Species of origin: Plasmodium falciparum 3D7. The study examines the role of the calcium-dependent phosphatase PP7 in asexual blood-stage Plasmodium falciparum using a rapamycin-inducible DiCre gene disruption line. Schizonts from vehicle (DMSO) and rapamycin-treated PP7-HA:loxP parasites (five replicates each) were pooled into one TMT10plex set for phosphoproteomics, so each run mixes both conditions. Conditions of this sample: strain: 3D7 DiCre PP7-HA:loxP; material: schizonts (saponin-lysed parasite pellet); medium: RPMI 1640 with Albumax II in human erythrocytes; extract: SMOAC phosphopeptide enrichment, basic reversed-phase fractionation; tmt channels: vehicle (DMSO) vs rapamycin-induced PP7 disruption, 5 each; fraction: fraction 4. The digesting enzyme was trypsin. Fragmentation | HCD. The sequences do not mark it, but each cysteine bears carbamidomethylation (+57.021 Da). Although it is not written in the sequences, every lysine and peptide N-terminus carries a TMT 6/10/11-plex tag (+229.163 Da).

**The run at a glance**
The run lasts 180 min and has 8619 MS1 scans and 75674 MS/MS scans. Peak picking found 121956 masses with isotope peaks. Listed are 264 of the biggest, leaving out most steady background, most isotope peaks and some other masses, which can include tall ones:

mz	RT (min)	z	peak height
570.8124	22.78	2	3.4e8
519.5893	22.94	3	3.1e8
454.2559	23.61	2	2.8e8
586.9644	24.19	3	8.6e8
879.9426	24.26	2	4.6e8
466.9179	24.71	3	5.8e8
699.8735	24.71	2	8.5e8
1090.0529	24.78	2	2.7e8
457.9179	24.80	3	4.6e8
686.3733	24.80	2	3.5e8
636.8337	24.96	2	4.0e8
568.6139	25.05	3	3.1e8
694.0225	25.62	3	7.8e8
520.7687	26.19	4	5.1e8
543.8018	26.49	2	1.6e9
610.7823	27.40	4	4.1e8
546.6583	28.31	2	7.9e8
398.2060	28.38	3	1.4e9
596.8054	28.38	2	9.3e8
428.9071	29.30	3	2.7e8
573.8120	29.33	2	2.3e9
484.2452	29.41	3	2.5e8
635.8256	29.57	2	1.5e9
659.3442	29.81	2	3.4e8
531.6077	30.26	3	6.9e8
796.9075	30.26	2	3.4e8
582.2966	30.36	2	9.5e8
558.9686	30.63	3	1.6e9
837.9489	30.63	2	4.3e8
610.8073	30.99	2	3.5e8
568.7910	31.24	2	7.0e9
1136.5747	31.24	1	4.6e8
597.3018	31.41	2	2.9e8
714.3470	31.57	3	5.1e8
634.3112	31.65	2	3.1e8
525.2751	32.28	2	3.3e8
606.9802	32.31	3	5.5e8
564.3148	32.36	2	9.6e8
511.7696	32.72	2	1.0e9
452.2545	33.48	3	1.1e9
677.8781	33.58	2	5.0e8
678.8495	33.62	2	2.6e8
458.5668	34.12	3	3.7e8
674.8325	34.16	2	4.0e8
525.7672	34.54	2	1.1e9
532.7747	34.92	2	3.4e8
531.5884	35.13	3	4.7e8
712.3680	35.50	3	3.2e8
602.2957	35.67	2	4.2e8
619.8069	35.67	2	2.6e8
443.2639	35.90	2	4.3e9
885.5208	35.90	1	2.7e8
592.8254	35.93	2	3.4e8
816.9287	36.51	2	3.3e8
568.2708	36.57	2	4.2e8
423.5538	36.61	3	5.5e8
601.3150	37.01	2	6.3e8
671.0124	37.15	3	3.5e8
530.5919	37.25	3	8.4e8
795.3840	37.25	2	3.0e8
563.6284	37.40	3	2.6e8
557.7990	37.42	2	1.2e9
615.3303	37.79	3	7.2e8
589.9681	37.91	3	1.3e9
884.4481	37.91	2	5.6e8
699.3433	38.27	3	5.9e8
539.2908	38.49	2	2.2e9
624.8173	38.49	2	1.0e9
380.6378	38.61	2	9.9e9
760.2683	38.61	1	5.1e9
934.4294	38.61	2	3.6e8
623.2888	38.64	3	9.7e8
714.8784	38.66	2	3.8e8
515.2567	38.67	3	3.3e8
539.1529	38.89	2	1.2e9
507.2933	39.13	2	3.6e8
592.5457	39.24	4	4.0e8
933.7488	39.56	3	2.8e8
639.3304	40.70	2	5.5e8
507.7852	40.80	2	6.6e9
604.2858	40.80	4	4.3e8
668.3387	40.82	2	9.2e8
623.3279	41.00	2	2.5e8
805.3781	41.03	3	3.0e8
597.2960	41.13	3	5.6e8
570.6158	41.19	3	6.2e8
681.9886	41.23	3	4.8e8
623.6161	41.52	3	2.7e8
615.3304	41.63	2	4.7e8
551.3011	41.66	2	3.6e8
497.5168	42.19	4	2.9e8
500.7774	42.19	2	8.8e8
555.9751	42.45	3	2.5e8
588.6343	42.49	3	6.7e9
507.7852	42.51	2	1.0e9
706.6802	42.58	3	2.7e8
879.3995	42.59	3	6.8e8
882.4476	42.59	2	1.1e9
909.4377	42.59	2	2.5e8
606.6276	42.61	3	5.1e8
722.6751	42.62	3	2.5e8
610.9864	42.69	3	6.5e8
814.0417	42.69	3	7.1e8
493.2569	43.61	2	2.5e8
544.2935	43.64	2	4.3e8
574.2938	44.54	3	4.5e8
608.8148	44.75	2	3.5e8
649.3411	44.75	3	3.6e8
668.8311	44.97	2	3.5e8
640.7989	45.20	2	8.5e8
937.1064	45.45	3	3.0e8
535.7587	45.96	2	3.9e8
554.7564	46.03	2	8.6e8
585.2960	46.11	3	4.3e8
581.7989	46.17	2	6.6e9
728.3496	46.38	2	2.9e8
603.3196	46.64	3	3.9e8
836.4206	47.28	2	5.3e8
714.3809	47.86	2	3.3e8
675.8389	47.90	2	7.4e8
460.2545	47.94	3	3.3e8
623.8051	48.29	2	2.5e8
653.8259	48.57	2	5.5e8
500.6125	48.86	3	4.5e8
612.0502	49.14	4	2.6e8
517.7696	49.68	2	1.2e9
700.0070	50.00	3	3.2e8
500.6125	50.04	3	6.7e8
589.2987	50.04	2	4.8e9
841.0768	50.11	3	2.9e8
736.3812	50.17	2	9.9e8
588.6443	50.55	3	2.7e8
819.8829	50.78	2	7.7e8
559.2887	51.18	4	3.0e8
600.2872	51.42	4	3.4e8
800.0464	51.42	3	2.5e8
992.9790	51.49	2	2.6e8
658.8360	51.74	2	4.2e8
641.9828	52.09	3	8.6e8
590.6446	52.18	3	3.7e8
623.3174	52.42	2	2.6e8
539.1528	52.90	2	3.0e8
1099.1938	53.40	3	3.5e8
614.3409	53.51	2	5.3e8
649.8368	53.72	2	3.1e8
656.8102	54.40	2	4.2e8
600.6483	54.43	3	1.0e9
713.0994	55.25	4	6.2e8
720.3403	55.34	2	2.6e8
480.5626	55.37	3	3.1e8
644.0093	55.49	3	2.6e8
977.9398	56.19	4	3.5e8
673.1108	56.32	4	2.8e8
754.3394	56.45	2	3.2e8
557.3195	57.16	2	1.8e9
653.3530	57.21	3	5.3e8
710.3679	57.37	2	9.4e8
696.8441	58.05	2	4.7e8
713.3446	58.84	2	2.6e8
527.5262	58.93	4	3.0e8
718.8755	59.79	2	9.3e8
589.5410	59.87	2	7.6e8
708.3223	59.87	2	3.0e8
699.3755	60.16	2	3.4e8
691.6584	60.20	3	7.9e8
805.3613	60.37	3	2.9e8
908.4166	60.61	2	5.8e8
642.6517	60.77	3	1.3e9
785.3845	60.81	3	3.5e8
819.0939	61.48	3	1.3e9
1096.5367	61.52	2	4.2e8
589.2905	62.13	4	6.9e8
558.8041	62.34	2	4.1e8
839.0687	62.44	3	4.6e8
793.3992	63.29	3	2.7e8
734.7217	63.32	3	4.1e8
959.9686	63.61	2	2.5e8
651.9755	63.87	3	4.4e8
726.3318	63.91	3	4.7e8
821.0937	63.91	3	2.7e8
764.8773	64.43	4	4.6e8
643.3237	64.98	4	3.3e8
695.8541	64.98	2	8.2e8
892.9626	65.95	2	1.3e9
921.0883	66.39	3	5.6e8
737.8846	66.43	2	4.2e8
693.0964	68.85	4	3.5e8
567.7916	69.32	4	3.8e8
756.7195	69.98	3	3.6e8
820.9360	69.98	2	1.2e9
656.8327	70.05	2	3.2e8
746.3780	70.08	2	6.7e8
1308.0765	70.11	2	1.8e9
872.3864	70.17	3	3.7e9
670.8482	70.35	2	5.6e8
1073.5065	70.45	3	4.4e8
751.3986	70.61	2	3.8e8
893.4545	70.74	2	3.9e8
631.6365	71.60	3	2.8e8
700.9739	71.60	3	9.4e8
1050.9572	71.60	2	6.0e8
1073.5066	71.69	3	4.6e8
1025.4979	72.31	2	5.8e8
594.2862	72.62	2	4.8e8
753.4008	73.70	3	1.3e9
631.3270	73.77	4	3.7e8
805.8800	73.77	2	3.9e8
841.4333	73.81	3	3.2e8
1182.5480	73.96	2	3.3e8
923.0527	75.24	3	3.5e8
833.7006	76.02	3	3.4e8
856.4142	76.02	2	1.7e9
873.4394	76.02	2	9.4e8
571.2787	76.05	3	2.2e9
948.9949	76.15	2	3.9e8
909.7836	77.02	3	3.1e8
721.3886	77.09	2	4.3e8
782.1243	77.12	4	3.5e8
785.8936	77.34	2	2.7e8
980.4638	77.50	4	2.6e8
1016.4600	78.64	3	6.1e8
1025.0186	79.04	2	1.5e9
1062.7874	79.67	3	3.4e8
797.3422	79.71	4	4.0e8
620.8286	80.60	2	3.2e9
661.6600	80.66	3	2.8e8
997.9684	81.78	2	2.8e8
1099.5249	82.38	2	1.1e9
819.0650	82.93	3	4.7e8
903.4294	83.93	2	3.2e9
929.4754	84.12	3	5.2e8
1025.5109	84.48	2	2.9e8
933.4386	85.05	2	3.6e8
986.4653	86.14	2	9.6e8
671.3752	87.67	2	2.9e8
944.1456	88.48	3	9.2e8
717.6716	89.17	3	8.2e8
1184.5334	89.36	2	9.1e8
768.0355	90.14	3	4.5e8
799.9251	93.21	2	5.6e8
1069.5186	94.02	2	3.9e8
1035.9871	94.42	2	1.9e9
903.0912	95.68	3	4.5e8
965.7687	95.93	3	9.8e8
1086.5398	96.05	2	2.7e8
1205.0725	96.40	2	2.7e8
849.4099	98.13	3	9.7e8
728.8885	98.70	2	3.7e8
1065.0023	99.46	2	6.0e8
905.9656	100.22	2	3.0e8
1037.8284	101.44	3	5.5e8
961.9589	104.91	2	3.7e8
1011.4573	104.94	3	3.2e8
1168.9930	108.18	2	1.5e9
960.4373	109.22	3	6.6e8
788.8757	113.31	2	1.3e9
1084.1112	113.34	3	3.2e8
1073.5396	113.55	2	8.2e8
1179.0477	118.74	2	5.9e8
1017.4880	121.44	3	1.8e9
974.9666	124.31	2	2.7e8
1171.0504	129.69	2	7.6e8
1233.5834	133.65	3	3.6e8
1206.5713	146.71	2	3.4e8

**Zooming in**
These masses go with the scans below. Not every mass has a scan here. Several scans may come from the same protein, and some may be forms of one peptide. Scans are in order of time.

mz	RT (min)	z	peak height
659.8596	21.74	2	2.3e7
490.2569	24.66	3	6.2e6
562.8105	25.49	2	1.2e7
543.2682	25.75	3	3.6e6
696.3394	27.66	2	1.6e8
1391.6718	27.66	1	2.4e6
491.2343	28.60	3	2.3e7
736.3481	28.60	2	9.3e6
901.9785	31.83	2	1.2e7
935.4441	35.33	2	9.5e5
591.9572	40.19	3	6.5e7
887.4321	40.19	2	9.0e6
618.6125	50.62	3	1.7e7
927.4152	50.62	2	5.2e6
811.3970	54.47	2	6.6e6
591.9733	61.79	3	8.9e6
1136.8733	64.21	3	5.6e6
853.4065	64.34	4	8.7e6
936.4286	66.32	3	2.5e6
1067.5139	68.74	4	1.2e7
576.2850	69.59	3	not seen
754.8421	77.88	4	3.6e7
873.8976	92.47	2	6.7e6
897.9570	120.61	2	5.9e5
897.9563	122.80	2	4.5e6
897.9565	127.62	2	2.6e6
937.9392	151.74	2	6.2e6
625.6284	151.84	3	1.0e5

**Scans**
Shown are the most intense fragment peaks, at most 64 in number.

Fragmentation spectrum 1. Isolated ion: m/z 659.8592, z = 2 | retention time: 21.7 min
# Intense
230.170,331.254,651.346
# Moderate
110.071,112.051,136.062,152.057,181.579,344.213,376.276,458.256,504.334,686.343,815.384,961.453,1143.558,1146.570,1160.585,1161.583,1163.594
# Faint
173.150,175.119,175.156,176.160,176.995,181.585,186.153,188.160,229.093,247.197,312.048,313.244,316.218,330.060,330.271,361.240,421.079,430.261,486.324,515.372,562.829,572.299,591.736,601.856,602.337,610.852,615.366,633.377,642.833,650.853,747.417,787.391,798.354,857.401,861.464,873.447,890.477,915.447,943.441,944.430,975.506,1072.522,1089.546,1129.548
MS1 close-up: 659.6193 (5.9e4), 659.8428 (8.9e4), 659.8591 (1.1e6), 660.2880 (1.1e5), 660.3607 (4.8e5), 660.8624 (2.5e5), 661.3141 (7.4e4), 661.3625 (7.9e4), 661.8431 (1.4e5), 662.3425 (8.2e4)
Fragment assignments: [(376.276, "y1 +K"), (504.334, "y2 +Q"), (633.377, "y3 +E"), (747.417, "y4 +N"), (861.464, "y5 +N"), (975.506, "y6 +N"), (344.213, "b1 +N"), (458.256, "b2 +N"), (572.299, "b3 +N"), (686.343, "b4 +N"), (815.384, "b5 +E"), (943.441, "b6 +Q"), (486.324, "y2-H2O"), (615.366, "y3-H2O"), (798.354, "b5-NH3"), (316.218, "a1"), (430.261, "a2"), (787.391, "a5"), (915.447, "a6"), (650.853, "precursor-H2O^2"), (651.346, "precursor-NH3^2"), (230.170, "intact tag")]
What it could be:
- NNNNEQK - confident

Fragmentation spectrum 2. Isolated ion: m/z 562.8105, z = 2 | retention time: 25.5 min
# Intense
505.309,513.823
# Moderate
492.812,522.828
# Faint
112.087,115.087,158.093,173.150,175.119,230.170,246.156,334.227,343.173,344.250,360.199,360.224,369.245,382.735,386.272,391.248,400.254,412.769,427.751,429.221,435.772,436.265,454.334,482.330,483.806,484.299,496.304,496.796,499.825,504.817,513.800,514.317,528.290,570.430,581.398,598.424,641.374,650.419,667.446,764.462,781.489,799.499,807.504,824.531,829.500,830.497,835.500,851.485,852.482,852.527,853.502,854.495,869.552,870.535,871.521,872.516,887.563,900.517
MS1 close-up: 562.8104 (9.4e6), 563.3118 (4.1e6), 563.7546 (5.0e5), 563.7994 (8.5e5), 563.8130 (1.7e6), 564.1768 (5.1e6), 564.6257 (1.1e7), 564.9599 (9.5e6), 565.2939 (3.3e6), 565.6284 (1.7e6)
Fragment assignments: [(175.119, "y1 +R"), (246.156, "y2 +A"), (360.199, "y3 +N"), (386.272, "b1 +R"), (598.424, "b3 +IV"), (158.093, "y1-NH3"), (343.173, "y3-NH3"), (429.221, "y4-H3PO4"), (528.290, "y5-H3PO4"), (641.374, "y6-H3PO4"), (482.330, "b2-NH3"), (581.398, "b3-NH3"), (667.446, "b4-H3PO4"), (334.227, "b4-H3PO4^2"), (781.489, "b5-H3PO4"), (391.248, "b5-H3PO4^2"), (852.527, "b6-H3PO4"), (570.430, "a3"), (513.823, "precursor-H3PO4^2"), (112.087, "imm(R-NH3)"), (230.170, "intact tag")]
What it could be:
- RIVS(+79.97)NAR - confident

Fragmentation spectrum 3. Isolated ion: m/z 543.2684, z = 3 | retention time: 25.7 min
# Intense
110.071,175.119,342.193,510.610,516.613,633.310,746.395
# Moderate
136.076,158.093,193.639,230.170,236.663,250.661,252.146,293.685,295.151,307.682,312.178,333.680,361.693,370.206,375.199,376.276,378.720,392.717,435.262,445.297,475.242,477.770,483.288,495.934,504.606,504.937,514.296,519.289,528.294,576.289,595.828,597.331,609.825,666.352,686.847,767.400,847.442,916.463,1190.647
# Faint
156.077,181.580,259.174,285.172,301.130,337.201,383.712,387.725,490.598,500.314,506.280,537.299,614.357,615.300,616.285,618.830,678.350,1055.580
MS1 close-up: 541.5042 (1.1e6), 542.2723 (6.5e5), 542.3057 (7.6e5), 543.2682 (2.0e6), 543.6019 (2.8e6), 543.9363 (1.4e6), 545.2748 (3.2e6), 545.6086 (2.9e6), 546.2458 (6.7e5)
Fragment assignments: [(175.119, "y1 +R"), (312.178, "y2 +H"), (475.242, "y3 +Y"), (576.289, "y4 +T"), (633.310, "y5 +G"), (746.395, "y6 +L"), (847.442, "y7 +T"), (193.639, "b1^2 +R"), (500.314, "b2 +N"), (250.661, "b2^2"), (614.357, "b3 +N"), (307.682, "b3^2"), (158.093, "y1-NH3"), (295.151, "y2-NH3"), (615.300, "y5-H2O"), (616.285, "y5-NH3"), (916.463, "y8-H3PO4"), (483.288, "b2-NH3"), (597.331, "b3-NH3"), (342.193, "b4-H3PO4^2"), (392.717, "b5-H3PO4^2"), (477.770, "b7-H3PO4^2"), (1055.580, "b8-H3PO4"), (528.294, "b8-H3PO4^2"), (609.825, "b9-H3PO4^2"), (678.350, "b10-H3PO4^2"), (510.610, "precursor-H3PO4^3"), (301.130, "internal YH"), (110.071, "imm(H)"), (136.076, "imm(Y)"), (230.170, "intact tag")]
What it could be:
- RNNS(+79.97)TLGTYHR - confident

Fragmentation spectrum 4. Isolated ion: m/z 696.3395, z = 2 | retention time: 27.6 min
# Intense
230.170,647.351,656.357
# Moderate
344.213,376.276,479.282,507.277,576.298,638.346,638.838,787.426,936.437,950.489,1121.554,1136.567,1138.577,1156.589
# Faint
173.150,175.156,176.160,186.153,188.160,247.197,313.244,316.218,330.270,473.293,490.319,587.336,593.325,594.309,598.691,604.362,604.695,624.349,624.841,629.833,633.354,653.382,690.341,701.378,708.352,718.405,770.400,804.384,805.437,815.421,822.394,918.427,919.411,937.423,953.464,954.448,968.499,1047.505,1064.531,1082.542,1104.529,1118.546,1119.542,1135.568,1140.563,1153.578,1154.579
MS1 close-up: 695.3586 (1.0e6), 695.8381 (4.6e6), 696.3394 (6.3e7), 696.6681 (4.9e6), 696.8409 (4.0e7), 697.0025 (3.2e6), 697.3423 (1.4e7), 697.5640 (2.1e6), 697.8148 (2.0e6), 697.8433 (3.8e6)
Fragment assignments: [(376.276, "y1 +K"), (490.319, "y2 +N"), (604.362, "y3 +N"), (718.405, "y4 +N"), (344.213, "b1 +N"), (507.277, "b2 +Y"), (473.293, "y2-NH3"), (587.336, "y3-NH3"), (701.378, "y4-NH3"), (787.426, "y5-H3PO4"), (950.489, "y6-H3PO4"), (576.298, "b3-H3PO4"), (690.341, "b4-H3PO4"), (804.384, "b5-H3PO4"), (918.427, "b6-H3PO4"), (316.218, "a1"), (479.282, "a2"), (647.351, "precursor-H3PO4^2"), (230.170, "intact tag")]
What it could be:
- NYS(+79.97)NNNK - probable

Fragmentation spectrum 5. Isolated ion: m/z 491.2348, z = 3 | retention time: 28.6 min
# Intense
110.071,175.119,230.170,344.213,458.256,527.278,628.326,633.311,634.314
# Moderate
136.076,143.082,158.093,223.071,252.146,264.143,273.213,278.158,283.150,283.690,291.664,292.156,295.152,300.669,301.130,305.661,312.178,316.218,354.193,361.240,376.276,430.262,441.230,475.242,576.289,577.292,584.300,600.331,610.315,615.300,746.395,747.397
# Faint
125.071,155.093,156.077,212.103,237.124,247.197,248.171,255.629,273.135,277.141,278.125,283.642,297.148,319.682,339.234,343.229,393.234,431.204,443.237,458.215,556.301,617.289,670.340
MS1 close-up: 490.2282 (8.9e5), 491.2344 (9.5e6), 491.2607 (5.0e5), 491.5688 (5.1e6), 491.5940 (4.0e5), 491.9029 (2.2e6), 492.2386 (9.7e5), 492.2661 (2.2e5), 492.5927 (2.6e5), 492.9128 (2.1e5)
Relative to scan 3, the neutral mass is about 156.10 Da lighter. Shared peaks include that scan's y1, y2, y3, y4, y5 and y6. Moved by the same mass: that scan's b2 to 344.213 (b1 here), b3 to 458.256 (b2 here).
Fragment assignments: [(175.119, "y1 +R"), (312.178, "y2 +H"), (475.242, "y3 +Y"), (576.289, "y4 +T"), (633.311, "y5 +G"), (746.395, "y6 +L"), (283.150, "y7^3 +T"), (344.213, "b1 +N"), (458.256, "b2 +N"), (158.093, "y1-NH3"), (295.152, "y2-NH3"), (458.215, "y3-NH3"), (615.300, "y5-H2O"), (441.230, "b2-NH3"), (527.278, "b3-H3PO4"), (628.326, "b4-H3PO4"), (316.218, "a1"), (430.262, "a2"), (273.135, "internal YH-CO"), (301.130, "internal YH"), (110.071, "imm(H)"), (136.076, "imm(Y)"), (230.170, "intact tag")]
What it could be:
- NNS(+79.97)TLGTYHR - probable
- NNST(+79.97)LGTYHR - unlikely
The site of the modification is ambiguous.

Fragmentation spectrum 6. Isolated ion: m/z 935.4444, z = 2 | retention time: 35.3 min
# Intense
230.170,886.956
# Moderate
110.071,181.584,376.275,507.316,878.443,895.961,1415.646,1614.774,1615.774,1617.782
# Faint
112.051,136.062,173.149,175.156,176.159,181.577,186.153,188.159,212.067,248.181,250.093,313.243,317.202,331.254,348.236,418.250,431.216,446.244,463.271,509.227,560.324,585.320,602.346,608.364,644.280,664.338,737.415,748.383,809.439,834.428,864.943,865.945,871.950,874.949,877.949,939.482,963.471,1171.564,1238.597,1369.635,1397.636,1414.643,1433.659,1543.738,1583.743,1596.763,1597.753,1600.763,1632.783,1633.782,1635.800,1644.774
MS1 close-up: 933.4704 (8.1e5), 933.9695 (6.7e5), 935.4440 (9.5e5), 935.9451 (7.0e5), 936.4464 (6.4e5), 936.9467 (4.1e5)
Fragment assignments: [(376.275, "y1 +K"), (507.316, "y2 +M"), (608.364, "y3 +T"), (809.439, "y5 +NS"), (317.202, "b1 +S"), (446.244, "b2 +E"), (602.346, "b3 +R"), (585.320, "b3-NH3"), (748.383, "b4-NH3"), (834.428, "b5-H3PO4"), (963.471, "b6-H3PO4"), (418.250, "a2"), (230.170, "intact tag")]
What it could be:
- SERYS(+79.97)ENSTMK - confident

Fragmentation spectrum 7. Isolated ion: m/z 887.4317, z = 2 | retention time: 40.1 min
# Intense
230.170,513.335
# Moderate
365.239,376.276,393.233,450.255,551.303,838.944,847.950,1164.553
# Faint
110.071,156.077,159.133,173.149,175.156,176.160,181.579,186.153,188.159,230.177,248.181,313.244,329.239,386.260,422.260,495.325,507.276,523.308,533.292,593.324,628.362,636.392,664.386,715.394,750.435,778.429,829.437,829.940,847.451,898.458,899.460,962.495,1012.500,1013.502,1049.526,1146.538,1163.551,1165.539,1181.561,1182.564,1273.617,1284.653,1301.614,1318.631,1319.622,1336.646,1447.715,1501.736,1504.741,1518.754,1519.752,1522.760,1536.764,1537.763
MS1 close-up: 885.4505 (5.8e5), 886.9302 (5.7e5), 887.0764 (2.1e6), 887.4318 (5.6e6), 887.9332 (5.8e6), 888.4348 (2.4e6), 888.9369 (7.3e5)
Fragment assignments: [(376.276, "y1 +K"), (513.335, "y2 +H"), (628.362, "y3 +D"), (715.394, "y4 +S"), (829.437, "y5 +N"), (393.233, "b1 +Y"), (450.255, "b2 +G"), (551.303, "b3 +T"), (664.386, "b4 +L"), (778.429, "b5 +N"), (495.325, "y2-H2O"), (898.458, "y6-H3PO4"), (1012.500, "y7-H3PO4"), (533.292, "b3-H2O"), (847.451, "b6-H3PO4"), (1163.551, "b9-H3PO4"), (365.239, "a1"), (422.260, "a2"), (523.308, "a3"), (636.392, "a4"), (750.435, "a5"), (110.071, "imm(H)"), (230.170, "intact tag")]
What it could be:
- YGTLNS(+79.97)NSDHK - confident

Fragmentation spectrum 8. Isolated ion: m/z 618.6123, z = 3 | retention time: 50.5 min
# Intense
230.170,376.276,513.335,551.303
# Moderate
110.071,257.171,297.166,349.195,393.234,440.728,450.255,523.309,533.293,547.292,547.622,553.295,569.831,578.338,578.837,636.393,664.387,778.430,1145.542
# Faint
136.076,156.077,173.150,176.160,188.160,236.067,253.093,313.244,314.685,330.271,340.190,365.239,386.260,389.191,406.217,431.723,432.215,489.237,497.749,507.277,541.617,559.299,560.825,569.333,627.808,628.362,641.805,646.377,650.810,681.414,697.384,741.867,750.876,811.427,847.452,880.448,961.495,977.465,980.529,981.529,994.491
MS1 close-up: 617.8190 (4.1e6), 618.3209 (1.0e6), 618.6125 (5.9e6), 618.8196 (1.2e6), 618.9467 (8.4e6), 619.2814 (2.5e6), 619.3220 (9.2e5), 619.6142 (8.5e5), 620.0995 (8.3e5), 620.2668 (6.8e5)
Against scan 7, this peptide measures about 79.97 Da heavier. The peaks in common include that scan's b1, b2, b3, b4, b5, y1, y2 and y3.
Fragment assignments: [(376.276, "y1 +K"), (513.335, "y2 +H"), (257.171, "y2^2"), (628.362, "y3 +D"), (314.685, "y3^2"), (393.234, "b1 +Y"), (450.255, "b2 +G"), (551.303, "b3 +T"), (664.387, "b4 +L"), (778.430, "b5 +N"), (697.384, "y4-H3PO4"), (349.195, "y4-H3PO4^2"), (811.427, "y5-H3PO4"), (406.217, "y5-H3PO4^2"), (533.293, "b3-H2O"), (646.377, "b4-H2O"), (847.452, "b6-H3PO4"), (961.495, "b7-H3PO4"), (365.239, "a1"), (523.309, "a3"), (636.393, "a4"), (253.093, "internal DH"), (110.071, "imm(H)"), (136.076, "imm(Y)"), (230.170, "intact tag")]
What it could be:
- YGTLNS(+79.97)NS(+79.97)DHK - confident

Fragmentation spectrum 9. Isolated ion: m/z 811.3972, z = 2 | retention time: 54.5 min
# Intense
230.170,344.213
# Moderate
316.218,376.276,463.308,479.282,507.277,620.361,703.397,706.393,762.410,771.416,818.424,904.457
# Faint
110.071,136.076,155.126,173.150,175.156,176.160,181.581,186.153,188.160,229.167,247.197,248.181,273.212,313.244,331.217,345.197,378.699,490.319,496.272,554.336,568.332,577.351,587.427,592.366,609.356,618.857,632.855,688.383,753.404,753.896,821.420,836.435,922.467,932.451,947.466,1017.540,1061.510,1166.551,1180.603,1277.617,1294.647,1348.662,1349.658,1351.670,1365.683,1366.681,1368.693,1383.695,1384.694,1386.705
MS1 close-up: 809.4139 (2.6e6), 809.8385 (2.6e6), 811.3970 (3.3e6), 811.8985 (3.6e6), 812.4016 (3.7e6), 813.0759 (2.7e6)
Fragment assignments: [(376.276, "y1 +K"), (463.308, "y2 +S"), (577.351, "y3 +N"), (706.393, "y4 +E"), (821.420, "y5 +D"), (344.213, "b1 +N"), (507.277, "b2 +Y"), (620.361, "b3 +I"), (688.383, "y4-H2O"), (904.457, "y6-H3PO4"), (1017.540, "y7-H3PO4"), (1180.603, "y8-H3PO4"), (703.397, "b4-H3PO4"), (818.424, "b5-H3PO4"), (947.466, "b6-H3PO4"), (1061.510, "b7-H3PO4"), (316.218, "a1"), (479.282, "a2"), (592.366, "a3"), (762.410, "precursor-H3PO4^2"), (136.076, "imm(Y)"), (230.170, "intact tag")]
What it could be:
- NYIT(+79.97)DENSK - confident

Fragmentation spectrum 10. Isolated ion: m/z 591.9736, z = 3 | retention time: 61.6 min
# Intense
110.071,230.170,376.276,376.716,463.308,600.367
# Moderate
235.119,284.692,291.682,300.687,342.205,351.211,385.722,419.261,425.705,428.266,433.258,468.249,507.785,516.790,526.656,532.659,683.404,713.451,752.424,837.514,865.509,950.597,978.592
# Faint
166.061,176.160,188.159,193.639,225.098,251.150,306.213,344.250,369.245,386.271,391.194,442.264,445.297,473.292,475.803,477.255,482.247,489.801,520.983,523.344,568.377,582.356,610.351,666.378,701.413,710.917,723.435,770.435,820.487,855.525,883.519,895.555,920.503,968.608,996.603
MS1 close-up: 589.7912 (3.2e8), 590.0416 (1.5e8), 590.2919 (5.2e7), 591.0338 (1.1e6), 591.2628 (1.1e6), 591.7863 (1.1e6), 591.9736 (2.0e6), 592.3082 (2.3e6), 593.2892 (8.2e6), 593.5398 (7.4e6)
Fragment assignments: [(376.276, "y1 +K"), (463.308, "y2 +S"), (600.367, "y3 +H"), (300.687, "y3^2"), (713.451, "y4 +I"), (386.271, "b1 +R"), (193.639, "b1^2"), (391.194, "b4^2 +LS(+79.97)D"), (445.297, "y2-H2O"), (582.356, "y3-H2O"), (291.682, "y3-H2O^2"), (895.555, "y6-H3PO4"), (568.377, "b3-H3PO4"), (284.692, "b3-H3PO4^2"), (683.404, "b4-H3PO4"), (342.205, "b4-H3PO4^2"), (425.705, "b5-H3PO4^2"), (482.247, "b6-H3PO4^2"), (225.098, "internal HS"), (251.150, "internal IH"), (110.071, "imm(H)"), (230.170, "intact tag")]
What it could be:
- RLS(+79.97)DS(+79.97)IIHSK - confident

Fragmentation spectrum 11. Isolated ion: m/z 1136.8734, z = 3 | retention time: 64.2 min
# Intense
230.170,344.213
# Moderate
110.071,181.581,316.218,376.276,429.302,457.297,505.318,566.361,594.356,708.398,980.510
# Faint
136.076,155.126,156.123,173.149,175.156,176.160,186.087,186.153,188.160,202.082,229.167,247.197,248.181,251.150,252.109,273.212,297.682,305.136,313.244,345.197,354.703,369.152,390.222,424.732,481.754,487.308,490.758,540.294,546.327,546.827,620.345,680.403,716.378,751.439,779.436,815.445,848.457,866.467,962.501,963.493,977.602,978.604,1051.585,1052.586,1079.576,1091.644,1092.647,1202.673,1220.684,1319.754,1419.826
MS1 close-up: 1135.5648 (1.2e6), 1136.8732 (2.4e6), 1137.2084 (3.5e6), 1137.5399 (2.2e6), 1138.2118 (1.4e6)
Fragment assignments: [(376.276, "y1 +K"), (505.318, "y2 +E"), (620.345, "y3 +D"), (977.602, "y4 +K"), (1091.644, "y5 +N"), (546.327, "y5^2"), (1220.684, "y6 +E"), (1319.754, "y7 +V"), (344.213, "b1 +N"), (457.297, "b2 +I"), (594.356, "b3 +H"), (297.682, "b3^2"), (708.398, "b4 +N"), (354.703, "b4^2"), (779.436, "b5 +A"), (390.222, "b5^2"), (866.467, "b6 +S"), (980.510, "b7 +N"), (490.758, "b7^2"), (1079.576, "b8 +V"), (540.294, "b8^2"), (487.308, "y2-H2O"), (1202.673, "y6-H2O"), (848.457, "b6-H2O"), (424.732, "b6-H2O^2"), (962.501, "b7-H2O"), (963.493, "b7-NH3"), (481.754, "b7-H2O^2"), (316.218, "a1"), (429.302, "a2"), (566.361, "a3"), (680.403, "a4"), (751.439, "a5"), (1051.585, "a8"), (186.087, "internal NA"), (202.082, "internal SN"), (251.150, "internal IH"), (252.109, "internal HN"), (716.378, "internal ENKD"), (110.071, "imm(H)"), (136.076, "imm(Y)"), (230.170, "intact tag"), (546.827, "y5^2 isotope"), (978.604, "y4 isotope"), (1052.586, "a8 isotope"), (1092.647, "y5 isotope")]
What it could be:
- NIHNASNVYS(+79.97)DGS(+79.97)NQVVENKDEK - possible
- NIHNASNVY(+79.97)S(+79.97)DGSNQVVENKDEK - unlikely
- NIHNASNVY(+79.97)SDGS(+79.97)NQVVENKDEK - unlikely
The site of the modification is ambiguous.

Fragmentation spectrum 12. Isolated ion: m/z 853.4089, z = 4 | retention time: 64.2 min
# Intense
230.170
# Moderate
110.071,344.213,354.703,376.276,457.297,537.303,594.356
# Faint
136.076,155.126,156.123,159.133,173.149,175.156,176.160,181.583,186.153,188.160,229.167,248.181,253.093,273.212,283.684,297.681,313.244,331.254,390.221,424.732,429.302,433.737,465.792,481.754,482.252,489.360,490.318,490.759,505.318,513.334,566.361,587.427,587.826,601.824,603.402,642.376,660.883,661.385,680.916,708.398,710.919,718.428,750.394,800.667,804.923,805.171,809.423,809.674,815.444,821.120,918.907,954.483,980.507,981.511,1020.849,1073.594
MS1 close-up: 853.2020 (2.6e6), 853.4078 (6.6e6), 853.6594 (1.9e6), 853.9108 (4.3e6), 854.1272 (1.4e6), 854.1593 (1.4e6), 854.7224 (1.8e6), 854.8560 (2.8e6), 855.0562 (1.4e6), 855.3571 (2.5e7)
Fragment assignments: [(376.276, "y1 +K"), (505.318, "y2 +E"), (344.213, "b1 +N"), (457.297, "b2 +I"), (594.356, "b3 +H"), (297.681, "b3^2"), (708.398, "b4 +N"), (354.703, "b4^2"), (390.221, "b5^2 +A"), (433.737, "b6^2 +S"), (980.507, "b7 +N"), (490.759, "b7^2"), (424.732, "b6-H2O^2"), (481.754, "b7-H2O^2"), (429.302, "a2"), (566.361, "a3"), (110.071, "imm(H)"), (136.076, "imm(Y)"), (230.170, "intact tag"), (482.252, "b7-H2O^2 isotope"), (981.511, "b7 isotope")]
What it could be:
- NIHNASNVYS(+79.97)DGS(+79.97)NQVVENKDEK picked at isotope +2 - unlikely
- NIHNASNVY(+79.97)SDGS(+79.97)NQVVENKDEK picked at isotope +2 - unlikely
- NIHNASNVY(+79.97)S(+79.97)DGSNQVVENKDEK picked at isotope +2 - unlikely
The site of the modification is ambiguous.

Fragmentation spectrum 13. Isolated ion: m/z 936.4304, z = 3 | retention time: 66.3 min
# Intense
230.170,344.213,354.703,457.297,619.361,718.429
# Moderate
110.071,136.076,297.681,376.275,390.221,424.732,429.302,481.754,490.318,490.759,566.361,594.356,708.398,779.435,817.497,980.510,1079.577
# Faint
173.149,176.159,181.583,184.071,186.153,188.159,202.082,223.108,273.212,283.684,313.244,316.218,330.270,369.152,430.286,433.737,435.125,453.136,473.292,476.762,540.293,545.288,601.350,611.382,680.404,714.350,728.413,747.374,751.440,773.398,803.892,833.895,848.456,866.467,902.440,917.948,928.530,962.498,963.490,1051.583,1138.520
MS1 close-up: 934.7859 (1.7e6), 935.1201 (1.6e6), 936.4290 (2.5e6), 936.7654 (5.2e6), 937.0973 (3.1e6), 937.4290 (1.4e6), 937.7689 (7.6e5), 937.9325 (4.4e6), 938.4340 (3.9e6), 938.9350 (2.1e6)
Fragment assignments: [(376.275, "y1 +K"), (490.318, "y2 +N"), (619.361, "y3 +E"), (718.429, "y4 +V"), (817.497, "y5 +V"), (344.213, "b1 +N"), (457.297, "b2 +I"), (594.356, "b3 +H"), (297.681, "b3^2"), (708.398, "b4 +N"), (354.703, "b4^2"), (779.435, "b5 +A"), (390.221, "b5^2"), (866.467, "b6 +S"), (433.737, "b6^2"), (980.510, "b7 +N"), (490.759, "b7^2"), (1079.577, "b8 +V"), (540.293, "b8^2"), (473.292, "y2-NH3"), (601.350, "y3-H2O"), (928.530, "y6-NH3"), (848.456, "b6-H2O"), (424.732, "b6-H2O^2"), (962.498, "b7-H2O"), (963.490, "b7-NH3"), (481.754, "b7-H2O^2"), (316.218, "a1"), (429.302, "a2"), (566.361, "a3"), (680.404, "a4"), (751.440, "a5"), (1051.583, "a8"), (184.071, "internal SN-H2O"), (202.082, "internal SN"), (110.071, "imm(H)"), (136.076, "imm(Y)"), (230.170, "intact tag")]
What it could be:
- NIHNASNVYS(+79.97)DGS(+79.97)NQVVENK - likely
- NIHNASNVY(+79.97)S(+79.97)DGSNQVVENK - unlikely
- NIHNASNVY(+79.97)SDGS(+79.97)NQVVENK - unlikely
The site of the modification is ambiguous.

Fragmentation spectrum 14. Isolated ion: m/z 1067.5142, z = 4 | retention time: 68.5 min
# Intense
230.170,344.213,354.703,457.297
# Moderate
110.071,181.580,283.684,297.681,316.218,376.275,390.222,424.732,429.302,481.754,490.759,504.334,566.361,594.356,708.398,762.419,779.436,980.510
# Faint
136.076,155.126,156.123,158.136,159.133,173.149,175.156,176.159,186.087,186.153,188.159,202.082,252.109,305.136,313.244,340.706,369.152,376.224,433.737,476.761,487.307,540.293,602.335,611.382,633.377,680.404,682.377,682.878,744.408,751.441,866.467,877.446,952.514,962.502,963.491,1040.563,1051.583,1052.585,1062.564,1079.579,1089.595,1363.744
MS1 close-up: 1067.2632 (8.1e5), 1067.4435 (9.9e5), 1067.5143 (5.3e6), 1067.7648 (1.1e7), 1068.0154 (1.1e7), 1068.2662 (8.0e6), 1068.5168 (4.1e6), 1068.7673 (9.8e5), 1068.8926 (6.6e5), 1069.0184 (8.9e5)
Fragment assignments: [(376.275, "y1 +K"), (504.334, "y2 +Q"), (633.377, "y3 +E"), (762.419, "y4 +E"), (877.446, "y5 +D"), (1363.744, "y7 +EK"), (682.377, "y7^2"), (1089.595, "y12^2"), (344.213, "b1 +N"), (457.297, "b2 +I"), (594.356, "b3 +H"), (297.681, "b3^2"), (708.398, "b4 +N"), (354.703, "b4^2"), (779.436, "b5 +A"), (390.222, "b5^2"), (866.467, "b6 +S"), (433.737, "b6^2"), (980.510, "b7 +N"), (490.759, "b7^2"), (1079.579, "b8 +V"), (540.293, "b8^2"), (487.307, "y2-NH3"), (744.408, "y4-H2O"), (424.732, "b6-H2O^2"), (962.502, "b7-H2O"), (963.491, "b7-NH3"), (481.754, "b7-H2O^2"), (316.218, "a1"), (429.302, "a2"), (566.361, "a3"), (680.404, "a4"), (751.441, "a5"), (952.514, "a7"), (1051.583, "a8"), (186.087, "internal NA"), (202.082, "internal SN"), (252.109, "internal HN"), (602.335, "internal KDE"), (110.071, "imm(H)"), (136.076, "imm(Y)"), (230.170, "intact tag"), (682.878, "y7^2 isotope"), (1052.585, "a8 isotope")]
What it could be:
- NIHNASNVYS(+79.97)DGS(+79.97)NQVVENKDEKDEEQK - likely
- NIHNASNVY(+79.97)S(+79.97)DGSNQVVENKDEKDEEQK - unlikely
- NIHNASNVY(+79.97)SDGS(+79.97)NQVVENKDEKDEEQK - unlikely
The site of the modification is ambiguous.

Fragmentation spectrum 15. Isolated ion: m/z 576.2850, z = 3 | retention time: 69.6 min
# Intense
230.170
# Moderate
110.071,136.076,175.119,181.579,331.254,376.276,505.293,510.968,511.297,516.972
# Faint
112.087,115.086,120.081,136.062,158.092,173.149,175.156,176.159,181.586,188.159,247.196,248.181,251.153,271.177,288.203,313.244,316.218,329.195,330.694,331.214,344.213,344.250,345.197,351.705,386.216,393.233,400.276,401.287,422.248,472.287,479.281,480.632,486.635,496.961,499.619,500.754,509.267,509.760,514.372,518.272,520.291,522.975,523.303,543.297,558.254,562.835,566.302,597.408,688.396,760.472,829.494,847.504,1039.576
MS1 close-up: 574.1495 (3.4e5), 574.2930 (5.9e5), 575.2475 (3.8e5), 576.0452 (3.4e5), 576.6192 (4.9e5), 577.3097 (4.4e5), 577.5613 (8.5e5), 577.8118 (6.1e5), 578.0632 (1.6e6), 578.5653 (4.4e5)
Fragment assignments: [(175.119, "y1 +R"), (288.203, "y2 +L"), (401.287, "y3 +L"), (514.372, "y4 +I"), (351.705, "b3^2 +RCR"), (158.092, "y1-NH3"), (271.177, "y2-NH3"), (597.408, "y5-H3PO4"), (760.472, "y6-H3PO4"), (386.216, "b4-H3PO4^2"), (558.254, "b6-H3PO4^2"), (112.087, "imm(R-NH3)"), (136.076, "imm(Y)"), (230.170, "intact tag")]
What it could be:
- RCRS(+79.97)YT(+79.97)ILLR - probable

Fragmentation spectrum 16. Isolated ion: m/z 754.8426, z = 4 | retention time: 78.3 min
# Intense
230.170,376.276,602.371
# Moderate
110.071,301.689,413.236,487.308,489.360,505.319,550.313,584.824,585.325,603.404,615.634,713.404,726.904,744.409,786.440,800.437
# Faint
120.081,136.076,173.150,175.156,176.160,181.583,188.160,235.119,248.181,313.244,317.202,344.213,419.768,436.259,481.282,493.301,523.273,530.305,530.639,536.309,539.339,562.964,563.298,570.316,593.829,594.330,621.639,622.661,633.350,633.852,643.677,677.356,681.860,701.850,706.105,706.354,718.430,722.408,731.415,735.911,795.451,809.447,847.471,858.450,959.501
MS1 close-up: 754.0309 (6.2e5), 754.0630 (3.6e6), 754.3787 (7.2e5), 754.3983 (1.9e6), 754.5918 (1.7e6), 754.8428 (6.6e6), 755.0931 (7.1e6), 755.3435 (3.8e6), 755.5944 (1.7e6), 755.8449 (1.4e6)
Fragment assignments: no assignments
What it could be: unidentified

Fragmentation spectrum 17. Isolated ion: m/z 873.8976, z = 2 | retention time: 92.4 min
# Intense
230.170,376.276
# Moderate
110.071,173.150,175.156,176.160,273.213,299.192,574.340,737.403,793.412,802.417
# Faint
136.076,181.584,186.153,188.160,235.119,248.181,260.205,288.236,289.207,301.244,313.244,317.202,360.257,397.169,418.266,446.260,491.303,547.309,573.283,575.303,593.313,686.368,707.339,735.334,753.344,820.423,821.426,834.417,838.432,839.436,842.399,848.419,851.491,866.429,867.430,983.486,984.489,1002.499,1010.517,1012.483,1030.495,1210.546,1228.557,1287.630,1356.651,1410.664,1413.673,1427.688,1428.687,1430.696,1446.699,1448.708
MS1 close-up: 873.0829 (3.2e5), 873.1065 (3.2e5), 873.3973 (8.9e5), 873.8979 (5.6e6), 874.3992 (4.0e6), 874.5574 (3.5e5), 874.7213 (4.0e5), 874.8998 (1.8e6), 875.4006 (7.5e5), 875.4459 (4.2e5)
Fragment assignments: [(376.276, "y1 +K"), (491.303, "y2 +D"), (317.202, "b1 +S"), (593.313, "b3 +FE"), (753.344, "b4 +C"), (866.429, "b5 +I"), (574.340, "y3-CH4SO"), (446.260, "b2-H2O"), (575.303, "b3-H2O"), (735.334, "b4-H2O"), (848.419, "b5-H2O"), (289.207, "a1"), (838.432, "a5"), (136.076, "imm(Y)"), (230.170, "intact tag"), (839.436, "a5 isotope")]
What it could be:
- SFECIY(+79.97)M(+15.99)DK - likely
- S(+79.97)FECIYM(+15.99)DK - unlikely
The site of the modification is ambiguous.

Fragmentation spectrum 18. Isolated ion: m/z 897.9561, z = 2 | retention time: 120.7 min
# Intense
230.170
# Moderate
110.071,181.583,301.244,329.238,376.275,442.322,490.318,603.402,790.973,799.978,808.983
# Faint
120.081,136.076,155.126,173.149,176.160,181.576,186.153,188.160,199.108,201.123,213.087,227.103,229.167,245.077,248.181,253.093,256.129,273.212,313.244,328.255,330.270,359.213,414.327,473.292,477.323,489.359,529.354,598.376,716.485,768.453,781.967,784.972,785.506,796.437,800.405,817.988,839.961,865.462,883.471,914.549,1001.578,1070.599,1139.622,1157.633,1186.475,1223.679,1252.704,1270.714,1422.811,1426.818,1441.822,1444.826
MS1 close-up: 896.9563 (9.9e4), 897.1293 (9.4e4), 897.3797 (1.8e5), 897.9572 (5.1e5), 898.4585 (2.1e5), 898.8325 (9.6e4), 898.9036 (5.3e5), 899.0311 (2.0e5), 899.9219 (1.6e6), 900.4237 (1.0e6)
Fragment assignments: [(376.275, "y1 +K"), (490.318, "y2 +N"), (603.402, "y3 +L"), (716.485, "y4 +I"), (329.238, "b1 +V"), (442.322, "b2 +L"), (529.354, "b3 +S"), (473.292, "y2-NH3"), (785.506, "y5-H3PO4"), (914.549, "y6-H3PO4"), (1001.578, "y7-H3PO4"), (598.376, "b4-H3PO4"), (301.244, "a1"), (414.327, "a2"), (230.170, "intact tag")]
What it could be:
- VLSS(+79.97)SES(+79.97)ILNK - probable

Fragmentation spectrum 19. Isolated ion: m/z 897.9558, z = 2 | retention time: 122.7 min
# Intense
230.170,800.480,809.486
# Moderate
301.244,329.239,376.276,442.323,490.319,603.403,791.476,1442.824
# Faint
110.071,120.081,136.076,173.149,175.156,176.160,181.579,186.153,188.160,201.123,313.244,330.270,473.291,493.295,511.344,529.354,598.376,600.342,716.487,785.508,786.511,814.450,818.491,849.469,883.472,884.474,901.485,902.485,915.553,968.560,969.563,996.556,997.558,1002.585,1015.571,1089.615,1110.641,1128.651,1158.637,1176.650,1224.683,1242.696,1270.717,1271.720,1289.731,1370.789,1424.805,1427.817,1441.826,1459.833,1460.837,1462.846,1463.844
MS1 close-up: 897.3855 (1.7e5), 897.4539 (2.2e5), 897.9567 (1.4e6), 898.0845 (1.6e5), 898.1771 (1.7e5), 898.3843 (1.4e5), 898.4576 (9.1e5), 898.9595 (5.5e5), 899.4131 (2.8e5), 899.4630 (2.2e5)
The same precursor as scan 18, but 2 min later. The peaks in common include scan 18's b1, b2, b3, y1, y2, y3 and y4.
Fragment assignments: [(376.276, "y1 +K"), (490.319, "y2 +N"), (603.403, "y3 +L"), (716.487, "y4 +I"), (329.239, "b1 +V"), (442.323, "b2 +L"), (529.354, "b3 +S"), (473.291, "y2-NH3"), (785.508, "y5-H3PO4"), (511.344, "b3-H2O"), (598.376, "b4-H3PO4"), (814.450, "b6-H3PO4"), (301.244, "a1"), (230.170, "intact tag")]
What it could be:
- VLSS(+79.97)SES(+79.97)ILNK - likely
- VLSSS(+79.97)ES(+79.97)ILNK - unlikely
- VLS(+79.97)SSES(+79.97)ILNK - unlikely
The site of the modification is ambiguous.

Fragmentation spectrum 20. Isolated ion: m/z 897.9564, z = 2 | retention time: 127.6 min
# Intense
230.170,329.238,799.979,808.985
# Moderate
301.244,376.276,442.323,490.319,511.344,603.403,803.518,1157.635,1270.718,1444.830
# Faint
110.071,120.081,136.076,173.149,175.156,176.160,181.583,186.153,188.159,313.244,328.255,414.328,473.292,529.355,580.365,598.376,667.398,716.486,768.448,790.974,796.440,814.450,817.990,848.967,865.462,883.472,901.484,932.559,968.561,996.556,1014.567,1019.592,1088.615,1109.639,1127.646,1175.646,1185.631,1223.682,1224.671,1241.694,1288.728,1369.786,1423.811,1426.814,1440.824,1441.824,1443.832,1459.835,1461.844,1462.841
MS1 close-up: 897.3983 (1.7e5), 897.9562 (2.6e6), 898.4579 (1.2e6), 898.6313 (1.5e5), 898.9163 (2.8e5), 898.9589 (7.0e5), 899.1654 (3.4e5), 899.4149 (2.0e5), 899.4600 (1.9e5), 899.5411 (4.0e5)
Fragment assignments: [(376.276, "y1 +K"), (490.319, "y2 +N"), (603.403, "y3 +L"), (716.486, "y4 +I"), (803.518, "y5 +S"), (932.559, "y6 +E"), (1019.592, "y7 +S"), (329.238, "b1 +V"), (442.323, "b2 +L"), (473.292, "y2-NH3"), (1088.615, "y8-H3PO4"), (511.344, "b3-H3PO4"), (301.244, "a1"), (414.328, "a2"), (848.967, "precursor-H3PO4^2"), (230.170, "intact tag")]
What it could be:
- VLS(+79.97)S(+79.97)SESILNK - possible
- VLS(+79.97)SS(+79.97)ESILNK - unlikely
- VLSS(+79.97)S(+79.97)ESILNK - unlikely
The site of the modification is ambiguous.

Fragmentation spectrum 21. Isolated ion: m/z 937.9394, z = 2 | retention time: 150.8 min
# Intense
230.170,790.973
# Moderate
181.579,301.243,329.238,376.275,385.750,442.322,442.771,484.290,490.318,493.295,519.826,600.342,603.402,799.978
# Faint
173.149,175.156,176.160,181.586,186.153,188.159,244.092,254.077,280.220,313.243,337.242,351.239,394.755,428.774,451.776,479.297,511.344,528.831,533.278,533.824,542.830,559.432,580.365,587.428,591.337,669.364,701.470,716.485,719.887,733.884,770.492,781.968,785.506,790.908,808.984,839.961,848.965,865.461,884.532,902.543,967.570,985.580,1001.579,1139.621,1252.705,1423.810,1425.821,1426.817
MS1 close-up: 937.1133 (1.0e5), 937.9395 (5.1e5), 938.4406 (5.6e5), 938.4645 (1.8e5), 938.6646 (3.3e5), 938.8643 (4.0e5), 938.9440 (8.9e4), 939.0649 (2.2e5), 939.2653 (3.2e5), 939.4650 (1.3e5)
Compared with scan 18, the neutral mass is about 79.97 Da heavier. Recurring here: that scan's b1, b2, y1, y2, y3 and y4.
Fragment assignments: [(376.275, "y1 +K"), (490.318, "y2 +N"), (603.402, "y3 +L"), (716.485, "y4 +I"), (329.238, "b1 +V"), (442.322, "b2 +L"), (785.506, "y5-H3PO4"), (1001.579, "y7-H3PO4"), (511.344, "b3-H3PO4"), (301.243, "a1"), (230.170, "intact tag")]
What it could be:
- VLS(+79.97)S(+79.97)SES(+79.97)ILNK - probable
- VLS(+79.97)S(+79.97)S(+79.97)ESILNK - unlikely
- VLS(+79.97)SS(+79.97)ES(+79.97)ILNK - unlikely
The site of the modification is ambiguous.

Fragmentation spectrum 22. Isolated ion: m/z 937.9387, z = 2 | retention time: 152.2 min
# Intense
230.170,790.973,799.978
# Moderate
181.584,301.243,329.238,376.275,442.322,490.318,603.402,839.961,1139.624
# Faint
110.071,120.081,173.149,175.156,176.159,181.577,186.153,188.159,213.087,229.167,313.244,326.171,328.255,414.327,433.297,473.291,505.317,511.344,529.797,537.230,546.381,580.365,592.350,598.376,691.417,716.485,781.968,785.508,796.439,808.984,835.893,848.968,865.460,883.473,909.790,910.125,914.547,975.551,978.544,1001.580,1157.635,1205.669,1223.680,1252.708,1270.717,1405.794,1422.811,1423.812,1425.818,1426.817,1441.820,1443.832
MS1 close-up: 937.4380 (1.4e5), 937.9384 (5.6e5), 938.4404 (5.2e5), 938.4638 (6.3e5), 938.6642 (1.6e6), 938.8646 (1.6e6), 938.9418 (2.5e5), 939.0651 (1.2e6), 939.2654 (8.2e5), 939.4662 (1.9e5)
Fragment assignments: [(376.275, "y1 +K"), (490.318, "y2 +N"), (603.402, "y3 +L"), (716.485, "y4 +I"), (329.238, "b1 +V"), (442.322, "b2 +L"), (473.291, "y2-NH3"), (785.508, "y5-H3PO4"), (914.547, "y6-H3PO4"), (1001.580, "y7-H3PO4"), (511.344, "b3-H3PO4"), (301.243, "a1"), (414.327, "a2"), (230.170, "intact tag")]
What it could be:
- VLS(+79.97)S(+79.97)SES(+79.97)ILNK - possible
- VLS(+79.97)SS(+79.97)ES(+79.97)ILNK - possible
- VLSS(+79.97)S(+79.97)ES(+79.97)ILNK - unlikely
The site of the modification is ambiguous.

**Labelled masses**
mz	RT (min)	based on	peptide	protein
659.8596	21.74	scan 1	NNNNEQK	Serine esterase, putative (C6S3F2)
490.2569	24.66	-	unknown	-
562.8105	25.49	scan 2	RIVS(+79.97)NAR	Serine esterase, putative (C6S3F2)
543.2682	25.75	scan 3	RNNS(+79.97)TLGTYHR	Serine esterase, putative (C6S3F2)
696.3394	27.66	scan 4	NYS(+79.97)NNNK	Serine esterase, putative (C6S3F2)
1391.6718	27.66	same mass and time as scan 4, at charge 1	NYS(+79.97)NNNK	Serine esterase, putative (C6S3F2)
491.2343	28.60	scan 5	NNS(+79.97)TLGTYHR (site uncertain)	Serine esterase, putative (C6S3F2)
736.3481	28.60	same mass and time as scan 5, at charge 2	NNS(+79.97)TLGTYHR (site uncertain)	Serine esterase, putative (C6S3F2)
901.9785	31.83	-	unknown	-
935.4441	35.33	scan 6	SERYS(+79.97)ENSTMK	Serine esterase, putative (C6S3F2)
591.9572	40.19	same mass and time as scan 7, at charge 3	YGTLNS(+79.97)NSDHK	Serine esterase, putative (C6S3F2)
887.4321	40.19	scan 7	YGTLNS(+79.97)NSDHK	Serine esterase, putative (C6S3F2)
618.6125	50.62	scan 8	YGTLNS(+79.97)NS(+79.97)DHK	Serine esterase, putative (C6S3F2)
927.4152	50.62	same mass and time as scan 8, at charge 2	YGTLNS(+79.97)NS(+79.97)DHK	Serine esterase, putative (C6S3F2)
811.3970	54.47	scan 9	NYIT(+79.97)DENSK	Serine esterase, putative (C6S3F2)
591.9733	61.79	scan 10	RLS(+79.97)DS(+79.97)IIHSK	Serine esterase, putative (C6S3F2)
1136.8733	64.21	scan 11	NIHNASNVYS(+79.97)DGS(+79.97)NQVVENKDEK (site uncertain)	Serine esterase, putative (C6S3F2)
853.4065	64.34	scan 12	NIHNASNVYS(+79.97)DGS(+79.97)NQVVENKDEK picked at isotope +2 (only a guess)	Serine esterase, putative (C6S3F2), if the peptide is right
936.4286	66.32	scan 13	NIHNASNVYS(+79.97)DGS(+79.97)NQVVENK (site uncertain)	Serine esterase, putative (C6S3F2)
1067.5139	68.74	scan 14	NIHNASNVYS(+79.97)DGS(+79.97)NQVVENKDEKDEEQK (site uncertain)	Serine esterase, putative (C6S3F2)
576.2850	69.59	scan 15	RCRS(+79.97)YT(+79.97)ILLR	Serine esterase, putative (C6S3F2)
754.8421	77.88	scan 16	unknown	-
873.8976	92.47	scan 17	SFECIY(+79.97)M(+15.99)DK (site uncertain)	Serine esterase, putative (C6S3F2)
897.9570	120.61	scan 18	VLSS(+79.97)SES(+79.97)ILNK	Serine esterase, putative (C6S3F2)
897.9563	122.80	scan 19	VLSS(+79.97)SES(+79.97)ILNK (site uncertain)	Serine esterase, putative (C6S3F2)
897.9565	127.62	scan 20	VLS(+79.97)S(+79.97)SESILNK (site uncertain)	Serine esterase, putative (C6S3F2)
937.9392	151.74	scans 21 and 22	VLS(+79.97)S(+79.97)SES(+79.97)ILNK (site uncertain)	Serine esterase, putative (C6S3F2)
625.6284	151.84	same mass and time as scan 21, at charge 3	VLS(+79.97)S(+79.97)SES(+79.97)ILNK (site uncertain)	Serine esterase, putative (C6S3F2)

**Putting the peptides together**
- Scans 1, 2, 3, 4, 5, 6, 7, 8, 9, 10, 11, 13, 14, 15, 17, 18, 19, 20, 21 and 22: 15 peptides of Serine esterase, putative (PF3D7_1116100, C6S3F2). These scans cover residues 69-75, 319-329, 354-360, 410-420, 441-450, 528-538, 556-565, 1035-1062, 1309-1317, 1373-1383, 1530-1536 and 1707-1715 of its 1830 residues. Scan 12 may belong here too.